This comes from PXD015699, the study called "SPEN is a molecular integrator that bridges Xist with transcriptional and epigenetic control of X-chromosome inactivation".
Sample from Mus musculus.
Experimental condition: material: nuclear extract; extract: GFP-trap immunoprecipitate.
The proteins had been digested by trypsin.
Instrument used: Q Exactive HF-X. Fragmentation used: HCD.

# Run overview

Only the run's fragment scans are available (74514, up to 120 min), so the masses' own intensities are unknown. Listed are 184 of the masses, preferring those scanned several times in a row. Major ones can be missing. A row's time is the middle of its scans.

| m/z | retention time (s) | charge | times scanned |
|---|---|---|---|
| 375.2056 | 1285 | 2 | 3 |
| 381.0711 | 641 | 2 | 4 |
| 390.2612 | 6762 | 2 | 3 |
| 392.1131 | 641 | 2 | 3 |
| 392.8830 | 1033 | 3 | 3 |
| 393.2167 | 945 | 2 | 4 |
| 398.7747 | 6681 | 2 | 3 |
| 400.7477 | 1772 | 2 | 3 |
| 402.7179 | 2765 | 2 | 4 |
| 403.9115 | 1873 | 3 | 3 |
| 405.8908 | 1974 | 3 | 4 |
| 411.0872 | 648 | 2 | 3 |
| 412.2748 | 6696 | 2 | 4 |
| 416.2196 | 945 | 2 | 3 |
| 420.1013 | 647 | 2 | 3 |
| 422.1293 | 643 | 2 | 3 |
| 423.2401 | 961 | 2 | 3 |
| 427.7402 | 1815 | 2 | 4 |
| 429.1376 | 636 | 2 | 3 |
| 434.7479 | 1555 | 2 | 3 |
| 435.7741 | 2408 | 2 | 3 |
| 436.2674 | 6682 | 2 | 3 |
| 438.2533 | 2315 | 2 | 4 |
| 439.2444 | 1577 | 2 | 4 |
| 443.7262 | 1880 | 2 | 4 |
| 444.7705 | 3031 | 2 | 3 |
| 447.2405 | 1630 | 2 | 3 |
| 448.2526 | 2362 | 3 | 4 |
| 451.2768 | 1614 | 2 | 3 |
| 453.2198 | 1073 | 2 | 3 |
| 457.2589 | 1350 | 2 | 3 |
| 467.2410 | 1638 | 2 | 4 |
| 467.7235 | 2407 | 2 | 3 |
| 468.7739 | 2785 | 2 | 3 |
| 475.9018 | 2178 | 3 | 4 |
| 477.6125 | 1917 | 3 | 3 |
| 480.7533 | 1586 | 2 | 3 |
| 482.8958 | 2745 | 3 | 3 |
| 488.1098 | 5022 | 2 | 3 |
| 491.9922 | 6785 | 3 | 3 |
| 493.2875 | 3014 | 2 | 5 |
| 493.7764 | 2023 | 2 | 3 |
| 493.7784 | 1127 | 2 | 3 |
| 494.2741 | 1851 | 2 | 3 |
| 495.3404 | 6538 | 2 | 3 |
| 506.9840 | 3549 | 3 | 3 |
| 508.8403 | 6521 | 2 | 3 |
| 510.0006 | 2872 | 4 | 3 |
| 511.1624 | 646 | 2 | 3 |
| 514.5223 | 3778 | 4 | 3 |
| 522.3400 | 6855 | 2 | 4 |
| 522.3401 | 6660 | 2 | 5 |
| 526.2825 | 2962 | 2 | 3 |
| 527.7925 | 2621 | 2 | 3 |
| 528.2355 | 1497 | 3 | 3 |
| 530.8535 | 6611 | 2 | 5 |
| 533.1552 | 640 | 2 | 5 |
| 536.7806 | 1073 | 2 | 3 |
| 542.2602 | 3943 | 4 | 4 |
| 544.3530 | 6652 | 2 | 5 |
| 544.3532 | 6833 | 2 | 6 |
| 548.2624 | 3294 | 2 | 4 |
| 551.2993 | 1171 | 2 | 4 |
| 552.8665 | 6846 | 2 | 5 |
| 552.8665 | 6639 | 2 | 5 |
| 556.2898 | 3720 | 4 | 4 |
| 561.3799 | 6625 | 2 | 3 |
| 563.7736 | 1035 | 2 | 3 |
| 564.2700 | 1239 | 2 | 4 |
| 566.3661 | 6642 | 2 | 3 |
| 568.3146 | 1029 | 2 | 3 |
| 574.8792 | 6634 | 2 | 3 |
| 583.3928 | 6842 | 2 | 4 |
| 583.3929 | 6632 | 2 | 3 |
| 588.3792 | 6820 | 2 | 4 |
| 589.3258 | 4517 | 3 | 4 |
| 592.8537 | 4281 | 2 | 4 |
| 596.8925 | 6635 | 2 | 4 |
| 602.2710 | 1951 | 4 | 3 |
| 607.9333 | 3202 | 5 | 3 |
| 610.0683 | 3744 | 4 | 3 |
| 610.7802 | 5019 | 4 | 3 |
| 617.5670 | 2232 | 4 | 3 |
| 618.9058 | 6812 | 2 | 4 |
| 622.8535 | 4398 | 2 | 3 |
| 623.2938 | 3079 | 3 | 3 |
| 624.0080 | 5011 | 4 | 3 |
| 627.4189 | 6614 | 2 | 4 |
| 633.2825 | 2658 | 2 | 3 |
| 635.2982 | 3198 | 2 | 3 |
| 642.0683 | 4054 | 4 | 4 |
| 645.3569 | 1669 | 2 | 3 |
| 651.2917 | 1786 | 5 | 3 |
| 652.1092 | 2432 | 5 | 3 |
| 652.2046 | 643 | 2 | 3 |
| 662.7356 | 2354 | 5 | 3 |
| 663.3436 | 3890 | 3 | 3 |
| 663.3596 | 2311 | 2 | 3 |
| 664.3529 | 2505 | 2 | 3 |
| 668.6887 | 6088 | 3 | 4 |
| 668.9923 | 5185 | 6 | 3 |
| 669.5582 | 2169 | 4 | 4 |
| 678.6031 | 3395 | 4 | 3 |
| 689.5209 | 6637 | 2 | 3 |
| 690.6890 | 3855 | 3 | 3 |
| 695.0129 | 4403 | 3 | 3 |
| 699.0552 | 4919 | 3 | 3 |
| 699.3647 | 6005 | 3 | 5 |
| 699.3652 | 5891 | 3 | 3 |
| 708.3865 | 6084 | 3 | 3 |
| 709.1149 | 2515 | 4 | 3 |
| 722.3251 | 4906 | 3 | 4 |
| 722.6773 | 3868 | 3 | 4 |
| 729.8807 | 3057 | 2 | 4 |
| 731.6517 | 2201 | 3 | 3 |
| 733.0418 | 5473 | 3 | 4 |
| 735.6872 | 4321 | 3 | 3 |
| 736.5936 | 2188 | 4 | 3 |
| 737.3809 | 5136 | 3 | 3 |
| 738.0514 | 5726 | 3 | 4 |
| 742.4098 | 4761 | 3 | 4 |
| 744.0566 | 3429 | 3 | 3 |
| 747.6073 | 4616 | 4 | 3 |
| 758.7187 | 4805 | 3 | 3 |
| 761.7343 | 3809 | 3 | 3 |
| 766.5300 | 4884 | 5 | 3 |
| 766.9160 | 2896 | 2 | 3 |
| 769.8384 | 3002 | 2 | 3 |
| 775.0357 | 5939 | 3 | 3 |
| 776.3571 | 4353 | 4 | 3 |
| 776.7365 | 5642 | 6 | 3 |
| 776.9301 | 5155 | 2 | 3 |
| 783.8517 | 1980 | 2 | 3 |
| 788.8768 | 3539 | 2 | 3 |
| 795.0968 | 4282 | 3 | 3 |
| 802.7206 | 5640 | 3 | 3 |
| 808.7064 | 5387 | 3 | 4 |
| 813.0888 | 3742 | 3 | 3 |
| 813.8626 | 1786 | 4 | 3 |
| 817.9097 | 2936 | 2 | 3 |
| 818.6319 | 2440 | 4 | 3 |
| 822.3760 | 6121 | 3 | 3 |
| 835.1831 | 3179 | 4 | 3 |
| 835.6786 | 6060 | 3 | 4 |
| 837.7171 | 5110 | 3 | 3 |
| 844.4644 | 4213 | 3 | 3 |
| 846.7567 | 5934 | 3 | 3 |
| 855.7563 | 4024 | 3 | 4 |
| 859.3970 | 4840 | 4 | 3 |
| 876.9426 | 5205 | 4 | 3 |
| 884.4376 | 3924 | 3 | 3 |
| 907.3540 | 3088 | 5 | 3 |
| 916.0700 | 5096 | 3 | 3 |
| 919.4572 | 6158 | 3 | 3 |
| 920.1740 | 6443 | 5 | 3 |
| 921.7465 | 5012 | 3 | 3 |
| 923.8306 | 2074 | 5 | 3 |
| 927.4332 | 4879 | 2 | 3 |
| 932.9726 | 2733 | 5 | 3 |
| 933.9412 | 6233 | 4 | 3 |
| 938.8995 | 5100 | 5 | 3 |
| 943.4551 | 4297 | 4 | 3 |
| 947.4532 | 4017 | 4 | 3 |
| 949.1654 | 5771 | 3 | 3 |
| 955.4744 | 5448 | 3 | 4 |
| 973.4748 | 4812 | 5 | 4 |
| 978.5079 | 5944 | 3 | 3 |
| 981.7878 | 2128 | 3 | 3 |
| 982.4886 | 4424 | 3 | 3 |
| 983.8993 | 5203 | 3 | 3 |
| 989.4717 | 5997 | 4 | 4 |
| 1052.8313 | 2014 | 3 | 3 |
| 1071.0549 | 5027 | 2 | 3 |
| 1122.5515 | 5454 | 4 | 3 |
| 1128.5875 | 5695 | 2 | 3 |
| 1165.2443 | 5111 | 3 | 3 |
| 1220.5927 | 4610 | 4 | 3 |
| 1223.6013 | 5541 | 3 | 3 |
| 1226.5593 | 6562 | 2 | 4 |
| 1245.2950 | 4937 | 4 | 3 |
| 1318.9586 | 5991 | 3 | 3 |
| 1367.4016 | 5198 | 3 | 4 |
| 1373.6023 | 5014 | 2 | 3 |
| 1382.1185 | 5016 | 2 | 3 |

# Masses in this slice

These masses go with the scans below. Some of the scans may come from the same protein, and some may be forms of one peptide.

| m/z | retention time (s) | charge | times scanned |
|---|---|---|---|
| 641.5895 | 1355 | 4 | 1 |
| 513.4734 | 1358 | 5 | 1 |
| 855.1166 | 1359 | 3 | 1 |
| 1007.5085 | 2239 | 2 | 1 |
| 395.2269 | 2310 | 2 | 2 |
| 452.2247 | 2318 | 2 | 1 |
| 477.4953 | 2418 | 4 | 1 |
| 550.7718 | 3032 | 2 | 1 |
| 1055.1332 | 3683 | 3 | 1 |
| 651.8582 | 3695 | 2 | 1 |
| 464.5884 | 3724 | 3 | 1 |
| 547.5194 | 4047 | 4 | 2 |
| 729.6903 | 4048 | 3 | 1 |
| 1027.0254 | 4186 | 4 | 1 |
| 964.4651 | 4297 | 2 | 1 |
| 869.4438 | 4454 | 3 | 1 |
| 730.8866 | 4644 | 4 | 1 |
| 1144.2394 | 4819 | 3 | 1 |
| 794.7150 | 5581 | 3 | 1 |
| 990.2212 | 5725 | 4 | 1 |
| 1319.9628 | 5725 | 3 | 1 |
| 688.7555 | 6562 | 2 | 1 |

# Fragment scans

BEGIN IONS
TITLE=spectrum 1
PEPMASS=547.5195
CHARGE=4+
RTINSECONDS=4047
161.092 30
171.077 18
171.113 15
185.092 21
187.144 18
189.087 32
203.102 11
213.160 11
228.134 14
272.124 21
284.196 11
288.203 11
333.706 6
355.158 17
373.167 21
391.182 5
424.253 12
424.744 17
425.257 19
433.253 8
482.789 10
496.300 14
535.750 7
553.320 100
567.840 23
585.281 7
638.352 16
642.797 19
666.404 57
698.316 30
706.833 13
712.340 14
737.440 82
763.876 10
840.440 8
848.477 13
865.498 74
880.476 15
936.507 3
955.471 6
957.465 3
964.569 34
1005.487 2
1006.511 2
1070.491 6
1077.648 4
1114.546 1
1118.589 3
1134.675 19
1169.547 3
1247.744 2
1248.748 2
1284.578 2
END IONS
Suggested sequence: QFISWLQDVDDKYDRMK - 90%
Protein: Ankyrin repeat domain-containing protein 11 (Ankrd11, E9Q4F7)
Peaks accounted for: 698.316 = y11-NH3²⁺, 642.797 = y10²⁺, 712.340 = y5, 706.833 = y11²⁺, 840.440 = y6, 585.281 = y9²⁺, 535.750 = y8²⁺, 955.471 = y7, 1070.491 = y8, 1169.547 = y9, 1284.578 = y10
Apparently also in the isolation window: STTTIGLVQALGAHLR (3+), giving 189.087 = b2, 288.203 = y2, 391.182 = b4, 496.300 = y4, 553.320 = y5, 666.404 = y6, 737.440 = y7, 865.498 = y8, 964.569 = y9, 1077.648 = y10, 1134.675 = y11

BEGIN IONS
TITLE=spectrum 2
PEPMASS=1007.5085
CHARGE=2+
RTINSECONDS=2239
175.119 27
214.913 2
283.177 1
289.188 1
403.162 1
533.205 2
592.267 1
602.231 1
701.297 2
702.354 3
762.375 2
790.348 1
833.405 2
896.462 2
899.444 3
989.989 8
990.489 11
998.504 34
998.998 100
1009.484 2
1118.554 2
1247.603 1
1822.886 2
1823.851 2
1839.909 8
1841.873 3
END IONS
Suggested sequence: unassigned

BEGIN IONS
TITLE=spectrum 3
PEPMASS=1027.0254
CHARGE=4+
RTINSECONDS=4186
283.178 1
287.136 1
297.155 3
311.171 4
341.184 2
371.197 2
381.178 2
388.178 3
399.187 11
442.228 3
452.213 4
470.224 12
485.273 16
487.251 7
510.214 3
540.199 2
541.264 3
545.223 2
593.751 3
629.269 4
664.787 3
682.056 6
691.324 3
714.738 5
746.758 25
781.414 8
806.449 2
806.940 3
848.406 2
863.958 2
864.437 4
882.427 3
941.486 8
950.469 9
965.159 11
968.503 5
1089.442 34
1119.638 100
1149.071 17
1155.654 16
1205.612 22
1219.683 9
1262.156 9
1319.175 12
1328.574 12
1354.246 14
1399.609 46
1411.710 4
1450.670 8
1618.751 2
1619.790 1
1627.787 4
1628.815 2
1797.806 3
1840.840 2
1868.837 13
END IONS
Suggested sequence: not identified

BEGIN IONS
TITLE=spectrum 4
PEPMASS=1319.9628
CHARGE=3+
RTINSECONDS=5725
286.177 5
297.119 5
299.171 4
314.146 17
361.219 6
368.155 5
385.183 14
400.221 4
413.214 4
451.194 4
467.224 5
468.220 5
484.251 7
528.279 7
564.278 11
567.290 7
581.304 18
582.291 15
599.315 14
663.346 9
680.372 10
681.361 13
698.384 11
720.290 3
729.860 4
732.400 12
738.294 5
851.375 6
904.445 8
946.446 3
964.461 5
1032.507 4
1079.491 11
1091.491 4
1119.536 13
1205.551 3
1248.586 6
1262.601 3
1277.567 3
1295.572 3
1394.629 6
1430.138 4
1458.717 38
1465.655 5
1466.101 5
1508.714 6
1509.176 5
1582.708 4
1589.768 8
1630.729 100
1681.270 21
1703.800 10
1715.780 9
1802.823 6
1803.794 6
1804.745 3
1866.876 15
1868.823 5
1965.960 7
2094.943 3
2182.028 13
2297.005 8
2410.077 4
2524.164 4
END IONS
Suggested sequence: TIANQAVPFSACTMLLDSEVYNMPLESQGDENKSVR - 99%
Protein: Ankyrin repeat domain-containing protein 11 (Ankrd11, E9Q4F7)
Peaks accounted for: 1630.729 = y29²⁺, 1458.717 = y13, 581.304 = b6-H2O, 314.146 = int ANQ, 1866.876 = y16, 582.291 = b6-NH3, 385.183 = int ANQA, 599.315 = b6, 2182.028 = y19, 1119.536 = y10, 681.361 = b7-NH3, 732.400 = y6, 698.384 = b7, 680.372 = b7-H2O, 1703.800 = y15, 1715.780 = y31²⁺, 904.445 = y8, 1589.768 = y14, 2297.005 = y20, 528.279 = b5, 1965.960 = y17, 1248.586 = y11, 361.219 = y3, 1508.714 = y27²⁺, 286.177 = b3, 413.214 = int NQAV, 400.221 = b4, 2410.077 = y21, 1032.507 = y9, 729.860 = y13²⁺, 1091.491 = y19²⁺, 299.171 = int IAN, 1205.551 = y21²⁺, 2094.943 = y18

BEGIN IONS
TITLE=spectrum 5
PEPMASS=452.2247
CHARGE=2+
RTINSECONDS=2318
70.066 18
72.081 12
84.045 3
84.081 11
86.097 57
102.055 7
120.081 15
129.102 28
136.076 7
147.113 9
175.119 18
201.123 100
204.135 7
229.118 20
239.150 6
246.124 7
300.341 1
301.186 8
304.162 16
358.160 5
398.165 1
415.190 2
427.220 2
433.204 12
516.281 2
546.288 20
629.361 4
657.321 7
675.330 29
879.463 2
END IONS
Suggested sequence: DLEIEER - 99%
Protein: Ankyrin repeat domain-containing protein 11 (Ankrd11, E9Q4F7)
Peaks accounted for: 201.123 = a2, 86.097 = L/I immonium, 675.330 = y5, 229.118 = b2, 546.288 = y4, 175.119 = y1, 304.162 = y2, 433.204 = y3, 657.321 = y5-H2O, 102.055 = E immonium, 358.160 = b3, 84.045 = E-H2O immonium, 415.190 = y3-H2O

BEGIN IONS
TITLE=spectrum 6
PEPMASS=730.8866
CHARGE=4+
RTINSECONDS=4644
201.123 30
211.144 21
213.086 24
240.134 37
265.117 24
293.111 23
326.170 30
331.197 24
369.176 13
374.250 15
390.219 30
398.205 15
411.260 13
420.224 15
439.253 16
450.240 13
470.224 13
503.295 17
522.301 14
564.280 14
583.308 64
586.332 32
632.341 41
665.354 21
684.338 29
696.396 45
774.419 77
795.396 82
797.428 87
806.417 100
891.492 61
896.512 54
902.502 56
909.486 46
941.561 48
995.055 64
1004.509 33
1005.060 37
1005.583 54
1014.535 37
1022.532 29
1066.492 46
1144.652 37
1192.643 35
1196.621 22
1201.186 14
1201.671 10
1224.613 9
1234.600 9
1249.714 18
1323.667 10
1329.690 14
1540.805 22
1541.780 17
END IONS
Suggested sequence: KEPDILTVENGIAPNHGLTFPLNSCLK - 99%
Protein: RNA-binding region-containing protein 3 (Rnpc3, Q3UZ01)
Peaks accounted for: 806.417 = y15²⁺, 797.428 = b7, 774.419 = y7, 583.308 = b5, 896.512 = b8, 696.396 = b6, 240.134 = b2-H2O, 1192.643 = y11, 1004.509 = y9-H2O, 390.219 = b7-H2O²⁺, 201.123 = int TV, 326.170 = int PDI, 1022.532 = y9, 213.086 = int PD, 1540.805 = y14, 1196.621 = b11, 665.354 = y12²⁺, 211.144 = int PL, 439.253 = int PDIL, 1329.690 = y12, 564.280 = y5, 470.224 = b4, 450.240 = y4, 1323.667 = y25-NH3²⁺

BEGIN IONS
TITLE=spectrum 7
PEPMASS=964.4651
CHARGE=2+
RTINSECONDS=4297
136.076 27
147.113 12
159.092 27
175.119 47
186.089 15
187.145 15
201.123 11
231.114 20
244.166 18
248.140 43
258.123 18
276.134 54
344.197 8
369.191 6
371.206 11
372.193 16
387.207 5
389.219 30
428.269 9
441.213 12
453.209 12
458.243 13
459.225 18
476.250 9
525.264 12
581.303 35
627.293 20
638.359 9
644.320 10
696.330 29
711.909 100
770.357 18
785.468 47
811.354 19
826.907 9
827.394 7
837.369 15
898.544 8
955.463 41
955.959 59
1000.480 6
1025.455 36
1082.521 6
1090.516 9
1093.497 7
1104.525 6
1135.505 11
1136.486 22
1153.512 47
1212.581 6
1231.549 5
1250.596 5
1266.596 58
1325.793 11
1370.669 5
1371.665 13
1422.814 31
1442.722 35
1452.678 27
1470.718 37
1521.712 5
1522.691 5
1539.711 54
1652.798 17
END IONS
Compared with scan 1, this peptide measures about 259.13 Da lighter. Shifted by that mass: that scan's y5 to 453.209 (y3 here), y6 to 581.303 (y4 here), y7 to 696.330 (y5 here), y8 to 811.354 (y6 here), y10 to 1025.455 (y8 here).
Suggested sequence: QFISWLQDVDDKYDR - 99%
Protein: Ankyrin repeat domain-containing protein 11 (Ankrd11, E9Q4F7)
Peaks accounted for: 955.959 = p-H2O²⁺ iso1, 1266.596 = y10, 276.134 = b2, 1539.711 = y12, 1153.512 = y9, 175.119 = y1, 248.140 = a2, 955.463 = p-H2O²⁺, 1025.455 = y8, 581.303 = y4, 389.219 = b3, 696.330 = y5, 136.076 = Y immonium, 159.092 = W immonium, 1452.678 = y11, 1136.486 = y9-NH3, 811.354 = y6, 459.225 = b4-NH3, 258.123 = b2-H2O, 770.357 = y12²⁺, 1652.798 = y13, 372.193 = b3-NH3, 458.243 = b4-H2O, 453.209 = y3, 201.123 = int IS, 371.206 = b3-H2O, 1135.505 = y9-H2O, 644.320 = b5-H2O, 476.250 = b4, 826.907 = y13²⁺, 1000.480 = b8-H2O, 1522.691 = y12-NH3

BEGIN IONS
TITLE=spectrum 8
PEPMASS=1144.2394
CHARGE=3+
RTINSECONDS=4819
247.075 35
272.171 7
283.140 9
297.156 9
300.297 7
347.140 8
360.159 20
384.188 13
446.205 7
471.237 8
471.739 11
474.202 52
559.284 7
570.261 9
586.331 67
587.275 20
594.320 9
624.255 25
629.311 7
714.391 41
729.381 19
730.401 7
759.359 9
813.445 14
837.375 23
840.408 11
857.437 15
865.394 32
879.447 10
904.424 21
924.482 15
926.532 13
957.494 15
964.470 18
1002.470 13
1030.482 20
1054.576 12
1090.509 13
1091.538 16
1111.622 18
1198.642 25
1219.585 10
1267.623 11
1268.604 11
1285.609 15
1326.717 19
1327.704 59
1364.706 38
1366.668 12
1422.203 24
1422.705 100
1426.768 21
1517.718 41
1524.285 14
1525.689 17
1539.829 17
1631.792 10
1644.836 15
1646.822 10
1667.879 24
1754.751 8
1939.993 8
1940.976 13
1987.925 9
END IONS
Suggested sequence: DMLNIPSSASHSLHPVLLPSDVFDQPQSVGNK selected as M+1 - 90%
Protein: RNA-binding region-containing protein 3 (Rnpc3, Q3UZ01)
Peaks accounted for: 1422.705 = y27²⁺ iso1, 474.202 = b4, 1517.718 = y14, 1364.706 = y26-H2O²⁺, 247.075 = b2, 1198.642 = y22-H2O²⁺, 1422.203 = y27²⁺, 587.275 = b5, 360.159 = b3, 729.381 = y7, 857.437 = y8, 840.408 = b8-H2O, 759.359 = y14²⁺, 570.261 = b5-NH3, 1939.993 = y18, 446.205 = a4, 559.284 = a5

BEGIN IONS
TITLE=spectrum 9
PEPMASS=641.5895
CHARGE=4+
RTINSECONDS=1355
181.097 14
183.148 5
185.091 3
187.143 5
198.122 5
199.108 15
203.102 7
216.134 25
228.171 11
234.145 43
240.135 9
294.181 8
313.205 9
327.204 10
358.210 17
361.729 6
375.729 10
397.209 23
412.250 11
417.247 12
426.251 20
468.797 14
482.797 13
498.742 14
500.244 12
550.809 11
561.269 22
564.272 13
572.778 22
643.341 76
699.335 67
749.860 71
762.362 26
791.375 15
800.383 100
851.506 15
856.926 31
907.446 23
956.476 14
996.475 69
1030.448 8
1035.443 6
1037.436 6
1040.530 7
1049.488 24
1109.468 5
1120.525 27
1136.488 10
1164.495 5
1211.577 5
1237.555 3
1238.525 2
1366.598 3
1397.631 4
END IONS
Suggested sequence: KVKEPAPTLTTGESKPHSGPGTESK - 90%
Protein: Ankyrin repeat domain-containing protein 11 (Ankrd11, E9Q4F7)
Peaks accounted for: 800.383 = y16²⁺, 749.860 = y15²⁺, 996.475 = y10, 699.335 = y14²⁺, 234.145 = y2, 856.926 = y17²⁺, 762.362 = y8, 216.134 = y2-H2O, 907.446 = y18²⁺, 426.251 = b8²⁺, 199.108 = int PT, 851.506 = b8, 791.375 = y16-H2O²⁺, 181.097 = int PT-H2O, 498.742 = y10²⁺, 482.797 = b9²⁺, 500.244 = y15³⁺, 417.247 = b8-H2O²⁺, 228.171 = b2, 375.729 = b7²⁺, 327.204 = b6²⁺, 203.102 = int TT, 185.091 = int TT-H2O

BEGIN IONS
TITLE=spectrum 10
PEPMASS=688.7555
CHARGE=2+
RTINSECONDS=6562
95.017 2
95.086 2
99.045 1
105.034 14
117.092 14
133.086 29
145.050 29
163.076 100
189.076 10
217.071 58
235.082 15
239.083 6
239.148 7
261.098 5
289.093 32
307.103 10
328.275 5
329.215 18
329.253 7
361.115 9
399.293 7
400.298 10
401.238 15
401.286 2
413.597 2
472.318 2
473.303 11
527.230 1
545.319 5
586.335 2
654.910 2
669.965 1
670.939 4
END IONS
Suggested sequence: no reliable match

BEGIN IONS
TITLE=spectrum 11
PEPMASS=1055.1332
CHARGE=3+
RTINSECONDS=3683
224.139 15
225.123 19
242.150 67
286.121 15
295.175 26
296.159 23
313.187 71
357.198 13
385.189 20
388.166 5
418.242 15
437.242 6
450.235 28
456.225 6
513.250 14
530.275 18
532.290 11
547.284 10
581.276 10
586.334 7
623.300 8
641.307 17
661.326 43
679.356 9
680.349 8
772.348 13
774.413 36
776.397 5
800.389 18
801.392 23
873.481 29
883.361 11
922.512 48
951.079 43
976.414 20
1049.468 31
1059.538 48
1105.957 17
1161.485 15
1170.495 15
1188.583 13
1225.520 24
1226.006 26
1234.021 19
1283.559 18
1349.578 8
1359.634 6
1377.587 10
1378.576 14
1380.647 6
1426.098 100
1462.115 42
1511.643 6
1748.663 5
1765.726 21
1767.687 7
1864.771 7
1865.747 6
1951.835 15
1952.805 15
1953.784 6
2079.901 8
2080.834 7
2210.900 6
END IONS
Suggested sequence: QLAPGMVQQM[Oxidation]QSVCSD[Dehydrated]CNGEGEVINEKDR - 30% or QLAPGMVQQM[Oxidation]QS[Dehydrated]VCSDCNGEGEVINEKDR - 30% or QLAPGMVQQM[Oxidation]QSVCS[Dehydrated]DCNGEGEVINEKDR - 30%
Protein: DnaJ homolog subfamily A member 2 (Dnaja2, Q9QYJ0)
Peaks accounted for under the best match: 1426.098 = y26²⁺, 313.187 = b3, 242.150 = b2, 1059.538 = y9, 661.326 = y5, 951.079 = y26³⁺, 774.413 = y6, 1049.468 = p-NH3³⁺, 873.481 = y7, 450.235 = b5-NH3, 295.175 = b3-H2O, 1225.520 = y22-NH3²⁺, 296.159 = b3-NH3, 385.189 = int PGMV, 225.123 = b2-NH3, 1234.021 = y22²⁺, 1283.559 = y23²⁺, 530.275 = y9²⁺, 641.307 = int PGMVQQ, 1105.957 = y20²⁺, 286.121 = int PGM, 1161.485 = y21-NH3²⁺, 418.242 = y3, 224.139 = b2-H2O, 513.250 = int PGMVQ, 1188.583 = y10, 1377.587 = y25²⁺, 581.276 = b6-NH3, 547.284 = y4, 679.356 = b7-H2O, 623.300 = y11²⁺, 680.349 = b7-NH3, 2210.900 = y20, 437.242 = y7²⁺, 1359.634 = y12

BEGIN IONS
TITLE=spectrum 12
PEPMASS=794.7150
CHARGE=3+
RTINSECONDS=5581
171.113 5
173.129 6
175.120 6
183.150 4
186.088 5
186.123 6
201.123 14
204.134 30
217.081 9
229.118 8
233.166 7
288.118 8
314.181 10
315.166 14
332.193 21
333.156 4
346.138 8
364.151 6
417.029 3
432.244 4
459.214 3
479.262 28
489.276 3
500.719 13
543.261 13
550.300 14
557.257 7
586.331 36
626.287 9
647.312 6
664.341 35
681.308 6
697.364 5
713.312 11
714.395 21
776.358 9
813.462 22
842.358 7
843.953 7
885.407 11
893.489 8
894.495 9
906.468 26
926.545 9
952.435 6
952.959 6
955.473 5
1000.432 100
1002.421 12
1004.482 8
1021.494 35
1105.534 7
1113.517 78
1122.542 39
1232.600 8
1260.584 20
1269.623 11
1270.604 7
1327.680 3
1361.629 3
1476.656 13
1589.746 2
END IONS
Suggested sequence: SAESPRDAADLFTDLENAFQGK - 99%
Protein: Gamma-tubulin complex component 3 (Tubgcp3, P58854)
Peaks accounted for: 1000.432 = b10, 1113.517 = b11, 1122.542 = y10, 1021.494 = y9, 664.341 = y6, 204.134 = y2, 479.262 = y4, 906.468 = y8, 332.193 = y3, 1260.584 = b12, 201.123 = int DL-CO, 550.300 = y5, 315.166 = y3-NH3, 500.719 = b10²⁺, 1476.656 = b14, 885.407 = b9, 1269.623 = y11, 314.181 = y3-H2O, 217.081 = int ES, 626.287 = int PRDAAD, 776.358 = y7-NH3, 288.118 = b3, 229.118 = int DL, 346.138 = int FTD-H2O, 1004.482 = y18²⁺, 557.257 = b11²⁺, 952.435 = b18²⁺, 186.123 = y2-H2O, 364.151 = int FTD, 647.312 = y6-NH3, 186.088 = int NA, 333.156 = int NAF, 1361.629 = b13, 1589.746 = b15

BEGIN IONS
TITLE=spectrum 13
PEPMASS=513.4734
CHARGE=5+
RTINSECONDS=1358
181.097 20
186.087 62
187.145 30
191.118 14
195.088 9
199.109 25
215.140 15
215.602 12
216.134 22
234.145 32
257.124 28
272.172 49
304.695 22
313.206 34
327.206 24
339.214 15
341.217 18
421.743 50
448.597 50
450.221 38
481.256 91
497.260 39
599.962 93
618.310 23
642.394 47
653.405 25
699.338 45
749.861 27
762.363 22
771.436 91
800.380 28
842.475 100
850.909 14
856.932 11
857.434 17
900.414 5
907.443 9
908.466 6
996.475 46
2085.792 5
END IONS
The same neutral mass as scan 9, in a different charge state and at about the same time. The peaks in common include that scan's y2, y8, y10, y14²⁺, y15²⁺, y16²⁺, y17²⁺ and y18²⁺.
Suggested sequence: KVKEPAPTLTTGESKPHSGPGTESK - 90%
Protein: Ankyrin repeat domain-containing protein 11 (Ankrd11, E9Q4F7)
Peaks accounted for: 996.475 = y10, 699.338 = y14²⁺, 450.221 = y9²⁺, 234.145 = y2, 800.380 = y16²⁺, 749.861 = y15²⁺, 653.405 = b6, 327.206 = b6²⁺, 618.310 = y6, 216.134 = y2-H2O, 762.363 = y8, 857.434 = y17²⁺ iso1, 856.932 = y17²⁺, 907.443 = y18²⁺

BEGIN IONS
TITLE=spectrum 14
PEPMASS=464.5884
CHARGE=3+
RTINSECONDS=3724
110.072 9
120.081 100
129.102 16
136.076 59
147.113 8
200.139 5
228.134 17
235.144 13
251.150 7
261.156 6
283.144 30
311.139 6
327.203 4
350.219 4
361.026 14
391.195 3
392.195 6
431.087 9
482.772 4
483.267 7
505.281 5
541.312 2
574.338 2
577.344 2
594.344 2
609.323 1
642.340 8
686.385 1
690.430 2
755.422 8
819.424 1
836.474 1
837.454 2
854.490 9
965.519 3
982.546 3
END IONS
Suggested sequence: FYVQVLHLMNK - 99%
Protein: RNA-binding region-containing protein 3 (Rnpc3, Q3UZ01)
Peaks accounted for: 120.081 = F immonium, 136.076 = Y immonium, 283.144 = a2, 228.134 = int VQ, 129.102 = y1-H2O, 110.072 = H immonium, 854.490 = y7, 642.340 = y5, 755.422 = y6, 147.113 = y1, 483.267 = y8-NH3²⁺, 251.150 = int LH, 261.156 = y2, 392.195 = y3, 311.139 = b2, 505.281 = y4, 200.139 = int VQ-CO, 350.219 = int VLH, 327.203 = int VQV, 391.195 = int YVQ, 965.519 = y8-NH3, 982.546 = y8, 541.312 = y9²⁺

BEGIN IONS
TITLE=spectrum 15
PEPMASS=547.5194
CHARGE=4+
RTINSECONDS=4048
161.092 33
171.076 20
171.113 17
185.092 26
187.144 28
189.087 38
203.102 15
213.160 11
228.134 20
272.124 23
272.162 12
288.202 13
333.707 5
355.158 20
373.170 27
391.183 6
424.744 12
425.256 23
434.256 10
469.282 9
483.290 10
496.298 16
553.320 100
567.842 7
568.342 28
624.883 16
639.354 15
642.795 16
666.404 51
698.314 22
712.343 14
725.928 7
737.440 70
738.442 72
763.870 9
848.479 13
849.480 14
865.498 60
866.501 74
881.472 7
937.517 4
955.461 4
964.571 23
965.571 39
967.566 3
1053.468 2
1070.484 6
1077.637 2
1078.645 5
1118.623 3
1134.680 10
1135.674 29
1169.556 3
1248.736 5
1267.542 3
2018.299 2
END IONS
The same precursor as scan 1 and at about the same time. The peaks in common include that scan's y5, y7, y8, y9 and y10²⁺.
Suggested sequence: QFISWLQDVDDKYDRMK - 90%
Protein: Ankyrin repeat domain-containing protein 11 (Ankrd11, E9Q4F7)
Peaks accounted for: 698.314 = y11-NH3²⁺, 642.795 = y10²⁺, 712.343 = y5, 434.256 = y3, 1070.484 = y8, 955.461 = y7, 1169.556 = y9, 1053.468 = y8-NH3
Apparently also in the isolation window: STTTIGLVQALGAHLR (3+), giving 189.087 = b2, 288.202 = y2, 391.183 = b4, 496.298 = y4, 553.320 = y5, 666.404 = y6, 737.440 = y7, 865.498 = y8

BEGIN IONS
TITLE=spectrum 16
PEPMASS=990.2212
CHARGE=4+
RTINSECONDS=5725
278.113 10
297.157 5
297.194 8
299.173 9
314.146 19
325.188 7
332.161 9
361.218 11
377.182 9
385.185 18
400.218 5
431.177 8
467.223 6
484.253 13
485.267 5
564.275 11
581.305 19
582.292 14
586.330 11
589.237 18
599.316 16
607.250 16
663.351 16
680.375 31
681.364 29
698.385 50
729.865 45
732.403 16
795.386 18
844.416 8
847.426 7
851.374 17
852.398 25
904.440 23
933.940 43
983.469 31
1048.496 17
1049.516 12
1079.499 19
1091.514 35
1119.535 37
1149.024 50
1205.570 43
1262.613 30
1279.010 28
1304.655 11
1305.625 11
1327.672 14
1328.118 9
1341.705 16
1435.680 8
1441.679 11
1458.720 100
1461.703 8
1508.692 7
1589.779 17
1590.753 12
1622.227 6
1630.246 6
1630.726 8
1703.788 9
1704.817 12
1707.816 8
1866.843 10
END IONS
Same neutral mass as scan 4, at another charge and at about the same time. Recurring here: that scan's y13²⁺, y14, y15, y16, y19²⁺, y21²⁺, y27²⁺ and y29²⁺.
Suggested sequence: TIANQAVPFSACTMLLDSEVYNMPLESQGDENKSVR - 99%
Protein: Ankyrin repeat domain-containing protein 11 (Ankrd11, E9Q4F7)
Peaks accounted for: 1458.720 = y13, 698.385 = b7, 1149.024 = y20²⁺, 729.865 = y13²⁺, 1205.570 = y21²⁺, 933.940 = y16²⁺, 1119.535 = y10, 1091.514 = y19²⁺, 680.375 = b7-H2O, 983.469 = y17²⁺, 681.364 = b7-NH3, 852.398 = y15²⁺, 904.440 = y8, 581.305 = b6-H2O, 314.146 = int ANQ, 795.386 = y14²⁺, 385.185 = int ANQA, 1589.779 = y14, 732.403 = y6, 599.316 = b6, 582.292 = b6-NH3, 1304.655 = b13, 586.330 = y5-NH3, 361.218 = y3, 1441.679 = y13-NH3, 1866.843 = y16, 278.113 = int YN, 332.161 = int PFS, 1703.788 = y15, 377.182 = int VYN, 299.173 = int IAN, 1435.680 = b14, 431.177 = int DSEV, 1630.726 = y29²⁺, 847.426 = y7, 1508.692 = y27²⁺, 1622.227 = y29-NH3²⁺, 400.218 = b4

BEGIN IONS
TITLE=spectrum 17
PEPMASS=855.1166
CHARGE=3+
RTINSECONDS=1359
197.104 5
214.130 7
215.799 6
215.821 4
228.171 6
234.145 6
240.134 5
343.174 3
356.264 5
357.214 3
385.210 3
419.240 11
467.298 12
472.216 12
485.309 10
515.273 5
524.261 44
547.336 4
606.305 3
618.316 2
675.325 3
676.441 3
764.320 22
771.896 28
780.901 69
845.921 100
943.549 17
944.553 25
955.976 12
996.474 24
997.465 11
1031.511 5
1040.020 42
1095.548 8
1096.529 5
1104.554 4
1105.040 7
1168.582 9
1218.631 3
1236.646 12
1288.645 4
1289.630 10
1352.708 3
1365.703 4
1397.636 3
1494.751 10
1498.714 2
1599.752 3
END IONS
Same neutral mass as scan 9, at another charge and at about the same time. Recurring here: that scan's b2, y2 and y10.
Suggested sequence: KVKEPAPTLTTGESKPHSGPGTESK - 90%
Protein: Ankyrin repeat domain-containing protein 11 (Ankrd11, E9Q4F7)
Peaks accounted for: 1040.020 = y21²⁺, 996.474 = y10, 467.298 = b4-H2O, 955.976 = y19²⁺, 485.309 = b4, 1168.582 = y23²⁺, 1095.548 = y22-H2O²⁺, 234.145 = y2, 228.171 = b2, 356.264 = b3, 1031.511 = y21-NH3²⁺, 1104.554 = y22²⁺, 606.305 = y12²⁺, 1599.752 = y16, 357.214 = int VKE, 675.325 = y7, 618.316 = y6, 1498.714 = y15

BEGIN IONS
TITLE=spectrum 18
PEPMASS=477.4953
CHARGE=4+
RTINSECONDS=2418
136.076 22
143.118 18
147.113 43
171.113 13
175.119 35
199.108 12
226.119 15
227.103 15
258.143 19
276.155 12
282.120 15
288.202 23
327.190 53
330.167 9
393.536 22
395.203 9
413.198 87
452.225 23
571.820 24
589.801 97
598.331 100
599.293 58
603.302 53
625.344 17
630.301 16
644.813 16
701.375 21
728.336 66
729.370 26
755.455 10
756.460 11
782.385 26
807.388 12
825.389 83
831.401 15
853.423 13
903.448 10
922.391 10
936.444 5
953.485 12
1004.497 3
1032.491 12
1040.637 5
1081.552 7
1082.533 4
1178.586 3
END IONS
Suggested sequence: VVRGEGMPQYRNPFEK - 90%
Protein: DnaJ homolog subfamily A member 2 (Dnaja2, Q9QYJ0)
Peaks accounted for: 598.331 = b6, 589.801 = y9²⁺, 603.302 = y15³⁺, 147.113 = y1, 729.370 = b7, 136.076 = Y immonium, 393.536 = y9³⁺, 701.375 = a7, 258.143 = y2-H2O, 276.155 = y2, 953.485 = y7, 1178.586 = y9

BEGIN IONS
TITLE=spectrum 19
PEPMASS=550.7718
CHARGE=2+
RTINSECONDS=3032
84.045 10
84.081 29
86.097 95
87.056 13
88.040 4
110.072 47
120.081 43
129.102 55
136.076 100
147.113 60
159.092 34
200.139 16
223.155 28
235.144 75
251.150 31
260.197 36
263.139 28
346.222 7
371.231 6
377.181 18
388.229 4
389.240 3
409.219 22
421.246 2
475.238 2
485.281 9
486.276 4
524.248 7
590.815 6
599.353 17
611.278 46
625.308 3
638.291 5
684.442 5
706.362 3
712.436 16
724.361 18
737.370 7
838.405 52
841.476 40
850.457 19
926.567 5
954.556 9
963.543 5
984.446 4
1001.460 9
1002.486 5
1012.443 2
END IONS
Suggested sequence: VYNISDFSR - 99%
Protein: Acyl-CoA (8-3)-desaturase (Fads1, Q920L1)
Peaks accounted for: 136.076 = Y immonium, 86.097 = L/I immonium, 235.144 = a2, 838.405 = y7, 611.278 = y5, 120.081 = F immonium, 263.139 = b2, 409.219 = y3, 724.361 = y6, 377.181 = b3, 87.056 = N immonium, 1001.460 = y8, 524.248 = y4, 88.040 = D immonium, 984.446 = y8-NH3
Apparently also in the isolation window: SRLELLELK (2+), giving 147.113 = y1, 260.197 = y2, 389.240 = y3, 599.353 = b5, 712.436 = b6, 841.476 = b7, 954.556 = b8

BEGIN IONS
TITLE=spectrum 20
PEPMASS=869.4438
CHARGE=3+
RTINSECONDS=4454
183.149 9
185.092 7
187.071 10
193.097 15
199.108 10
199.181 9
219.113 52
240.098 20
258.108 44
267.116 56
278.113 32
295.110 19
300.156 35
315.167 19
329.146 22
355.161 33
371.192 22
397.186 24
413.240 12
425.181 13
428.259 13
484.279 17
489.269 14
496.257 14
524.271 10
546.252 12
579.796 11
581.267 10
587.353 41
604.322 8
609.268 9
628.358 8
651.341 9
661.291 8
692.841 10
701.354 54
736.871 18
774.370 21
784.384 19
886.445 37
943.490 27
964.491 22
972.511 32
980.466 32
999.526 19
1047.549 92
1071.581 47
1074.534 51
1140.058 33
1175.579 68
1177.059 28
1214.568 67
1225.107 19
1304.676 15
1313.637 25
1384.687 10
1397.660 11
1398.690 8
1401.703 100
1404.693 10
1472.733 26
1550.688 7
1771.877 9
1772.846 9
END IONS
Suggested sequence: YMNSLLIGELAPEQPSFEPTKNK - 90%
Protein: Acyl-CoA (8-3)-desaturase (Fads1, Q920L1)
Peaks accounted for: 1401.703 = y12, 1047.549 = y9, 267.116 = a2, 701.354 = y12²⁺, 587.353 = y5, 886.445 = y16²⁺, 300.156 = int IGE, 355.161 = int PEQ, 1472.733 = y13, 371.192 = int GELA, 999.526 = y18²⁺, 315.167 = int NSL, 295.110 = b2, 736.871 = y13²⁺, 413.240 = int LIGE, 579.796 = y10-NH3²⁺, 524.271 = y9²⁺, 692.841 = y12-NH3²⁺, 1384.687 = y12-NH3, 1771.877 = y16, 609.268 = b5

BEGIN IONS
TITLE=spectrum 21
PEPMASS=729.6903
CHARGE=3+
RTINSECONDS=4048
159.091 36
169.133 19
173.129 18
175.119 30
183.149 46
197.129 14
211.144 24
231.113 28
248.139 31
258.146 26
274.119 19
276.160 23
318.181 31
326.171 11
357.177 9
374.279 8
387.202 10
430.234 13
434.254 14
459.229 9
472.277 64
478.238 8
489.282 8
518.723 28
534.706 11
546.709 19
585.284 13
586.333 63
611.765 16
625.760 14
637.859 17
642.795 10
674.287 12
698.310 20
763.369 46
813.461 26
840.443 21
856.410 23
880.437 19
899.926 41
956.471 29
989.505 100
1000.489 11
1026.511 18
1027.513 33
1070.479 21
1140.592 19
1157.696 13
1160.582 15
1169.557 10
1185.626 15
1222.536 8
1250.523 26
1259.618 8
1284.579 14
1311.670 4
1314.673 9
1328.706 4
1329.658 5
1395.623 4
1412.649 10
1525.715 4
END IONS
Same neutral mass as scan 1, at another charge and at about the same time. Recurring here: scan 1's y6, y8, y9, y9²⁺, y10 and y10²⁺.
Suggested sequence: QFISWLQDVDDKYDRMK - 99%
Protein: Ankyrin repeat domain-containing protein 11 (Ankrd11, E9Q4F7)
Peaks accounted for: 763.369 = y12²⁺, 899.926 = y14²⁺, 159.091 = W immonium, 248.139 = a2, 956.471 = y15²⁺, 856.410 = y13²⁺, 840.443 = y6, 1070.479 = y8, 698.310 = y11-NH3²⁺, 434.254 = y3, 1284.579 = y10, 585.284 = y9²⁺, 1000.489 = b8-H2O, 642.795 = y10²⁺, 1169.557 = y9, 1412.649 = y11, 387.202 = int ISW, 459.229 = b4-NH3, 357.177 = int LQD, 478.238 = y7²⁺, 1395.623 = y11-NH3, 1525.715 = y12

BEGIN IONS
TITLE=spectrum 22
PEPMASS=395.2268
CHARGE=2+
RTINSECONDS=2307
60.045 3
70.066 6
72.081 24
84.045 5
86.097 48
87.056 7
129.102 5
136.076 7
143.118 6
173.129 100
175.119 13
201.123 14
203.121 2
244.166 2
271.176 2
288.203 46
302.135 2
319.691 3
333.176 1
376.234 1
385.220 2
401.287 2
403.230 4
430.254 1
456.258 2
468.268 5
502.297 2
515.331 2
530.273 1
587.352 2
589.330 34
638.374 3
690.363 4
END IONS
Suggested sequence: SISVDIR - 99%
Protein: Ankyrin repeat domain-containing protein 11 (Ankrd11, E9Q4F7)
Peaks accounted for: 173.129 = a2, 86.097 = L/I immonium, 288.203 = y2, 589.330 = y5, 72.081 = V immonium, 201.123 = b2, 175.119 = y1, 403.230 = y3, 60.045 = a1, 385.220 = y3-H2O, 302.135 = int SVD, 271.176 = y2-NH3, 502.297 = y4

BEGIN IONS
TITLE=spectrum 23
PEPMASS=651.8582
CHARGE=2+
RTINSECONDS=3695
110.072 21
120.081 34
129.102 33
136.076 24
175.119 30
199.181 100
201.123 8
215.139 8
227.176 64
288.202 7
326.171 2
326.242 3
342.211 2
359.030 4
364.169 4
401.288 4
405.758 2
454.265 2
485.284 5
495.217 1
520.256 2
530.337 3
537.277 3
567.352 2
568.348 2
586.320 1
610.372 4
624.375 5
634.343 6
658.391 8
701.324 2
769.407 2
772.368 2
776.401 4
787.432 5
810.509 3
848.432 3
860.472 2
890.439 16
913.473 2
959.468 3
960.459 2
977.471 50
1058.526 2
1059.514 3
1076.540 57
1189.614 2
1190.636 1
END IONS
Suggested sequence: LIVSCEQEILR - 99%
Protein: Ankyrin repeat domain-containing protein 11 (Ankrd11, E9Q4F7)
Peaks accounted for: 199.181 = a2, 227.176 = b2, 1076.540 = y9, 977.471 = y8, 175.119 = y1, 890.439 = y7, 658.391 = y5, 288.202 = y2, 787.432 = y6, 401.288 = y3, 326.242 = b3, 1059.514 = y9-NH3, 959.468 = y8-H2O, 1189.614 = y10, 1058.526 = y9-H2O

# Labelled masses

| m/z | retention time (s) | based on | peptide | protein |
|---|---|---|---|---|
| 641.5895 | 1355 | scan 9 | KVKEPAPTLTTGESKPHSGPGTESK | Ankrd11 |
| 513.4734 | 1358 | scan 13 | KVKEPAPTLTTGESKPHSGPGTESK | Ankrd11 |
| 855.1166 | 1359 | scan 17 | KVKEPAPTLTTGESKPHSGPGTESK | Ankrd11 |
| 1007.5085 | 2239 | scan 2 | no label | - |
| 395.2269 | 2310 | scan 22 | SISVDIR | Ankrd11 |
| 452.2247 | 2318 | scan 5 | DLEIEER | Ankrd11 |
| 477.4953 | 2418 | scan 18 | VVRGEGMPQYRNPFEK | Dnaja2 |
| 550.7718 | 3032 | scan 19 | VYNISDFSR | Fads1 |
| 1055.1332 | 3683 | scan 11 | QLAPGMVQQM[Oxidation]QSVCSD[Dehydrated]CNGEGEVINEKDR (site uncertain) | Dnaja2 |
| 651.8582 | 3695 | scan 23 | LIVSCEQEILR | Ankrd11 |
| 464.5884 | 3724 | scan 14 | FYVQVLHLMNK | Rnpc3 |
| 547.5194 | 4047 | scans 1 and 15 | QFISWLQDVDDKYDRMK | Ankrd11 |
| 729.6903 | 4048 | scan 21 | QFISWLQDVDDKYDRMK | Ankrd11 |
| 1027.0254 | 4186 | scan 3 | no label | - |
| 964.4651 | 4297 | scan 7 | QFISWLQDVDDKYDR | Ankrd11 |
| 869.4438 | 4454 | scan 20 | YMNSLLIGELAPEQPSFEPTKNK | Fads1 |
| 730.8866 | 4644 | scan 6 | KEPDILTVENGIAPNHGLTFPLNSCLK | Rnpc3 |
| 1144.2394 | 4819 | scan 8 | DMLNIPSSASHSLHPVLLPSDVFDQPQSVGNK selected as M+1 | Rnpc3 |
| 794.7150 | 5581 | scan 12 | SAESPRDAADLFTDLENAFQGK | Tubgcp3 |
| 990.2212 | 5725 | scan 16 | TIANQAVPFSACTMLLDSEVYNMPLESQGDENKSVR | Ankrd11 |
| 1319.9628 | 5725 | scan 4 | TIANQAVPFSACTMLLDSEVYNMPLESQGDENKSVR | Ankrd11 |
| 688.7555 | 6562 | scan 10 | no label | - |

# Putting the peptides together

- Scans 1, 4, 5, 7, 9, 13, 15, 16, 17, 21, 22 and 23: 7 peptides of Ankyrin repeat domain-containing protein 11 (Ankrd11, E9Q4F7). These scans cover residues 1581-1587, 1637-1661, 1775-1781, 2506-2516, 2524-2559 and 2566-2582 of its 2643 residues.
- Scans 6, 8 and 14: 3 peptides of RNA-binding region-containing protein 3 (Rnpc3, Q3UZ01). These scans cover residues 132-158, 182-192 and 287-318 of its 514 residues.
- Scans 11 and 18: 2 peptides of DnaJ homolog subfamily A member 2 (Dnaja2, Q9QYJ0). These scans cover residues 173-201 and 311-326 of its 412 residues.
- Scans 19 and 20: 2 peptides of Acyl-CoA (8-3)-desaturase (Fads1, Q920L1). These scans cover residues 45-53 and 87-109 of its 447 residues.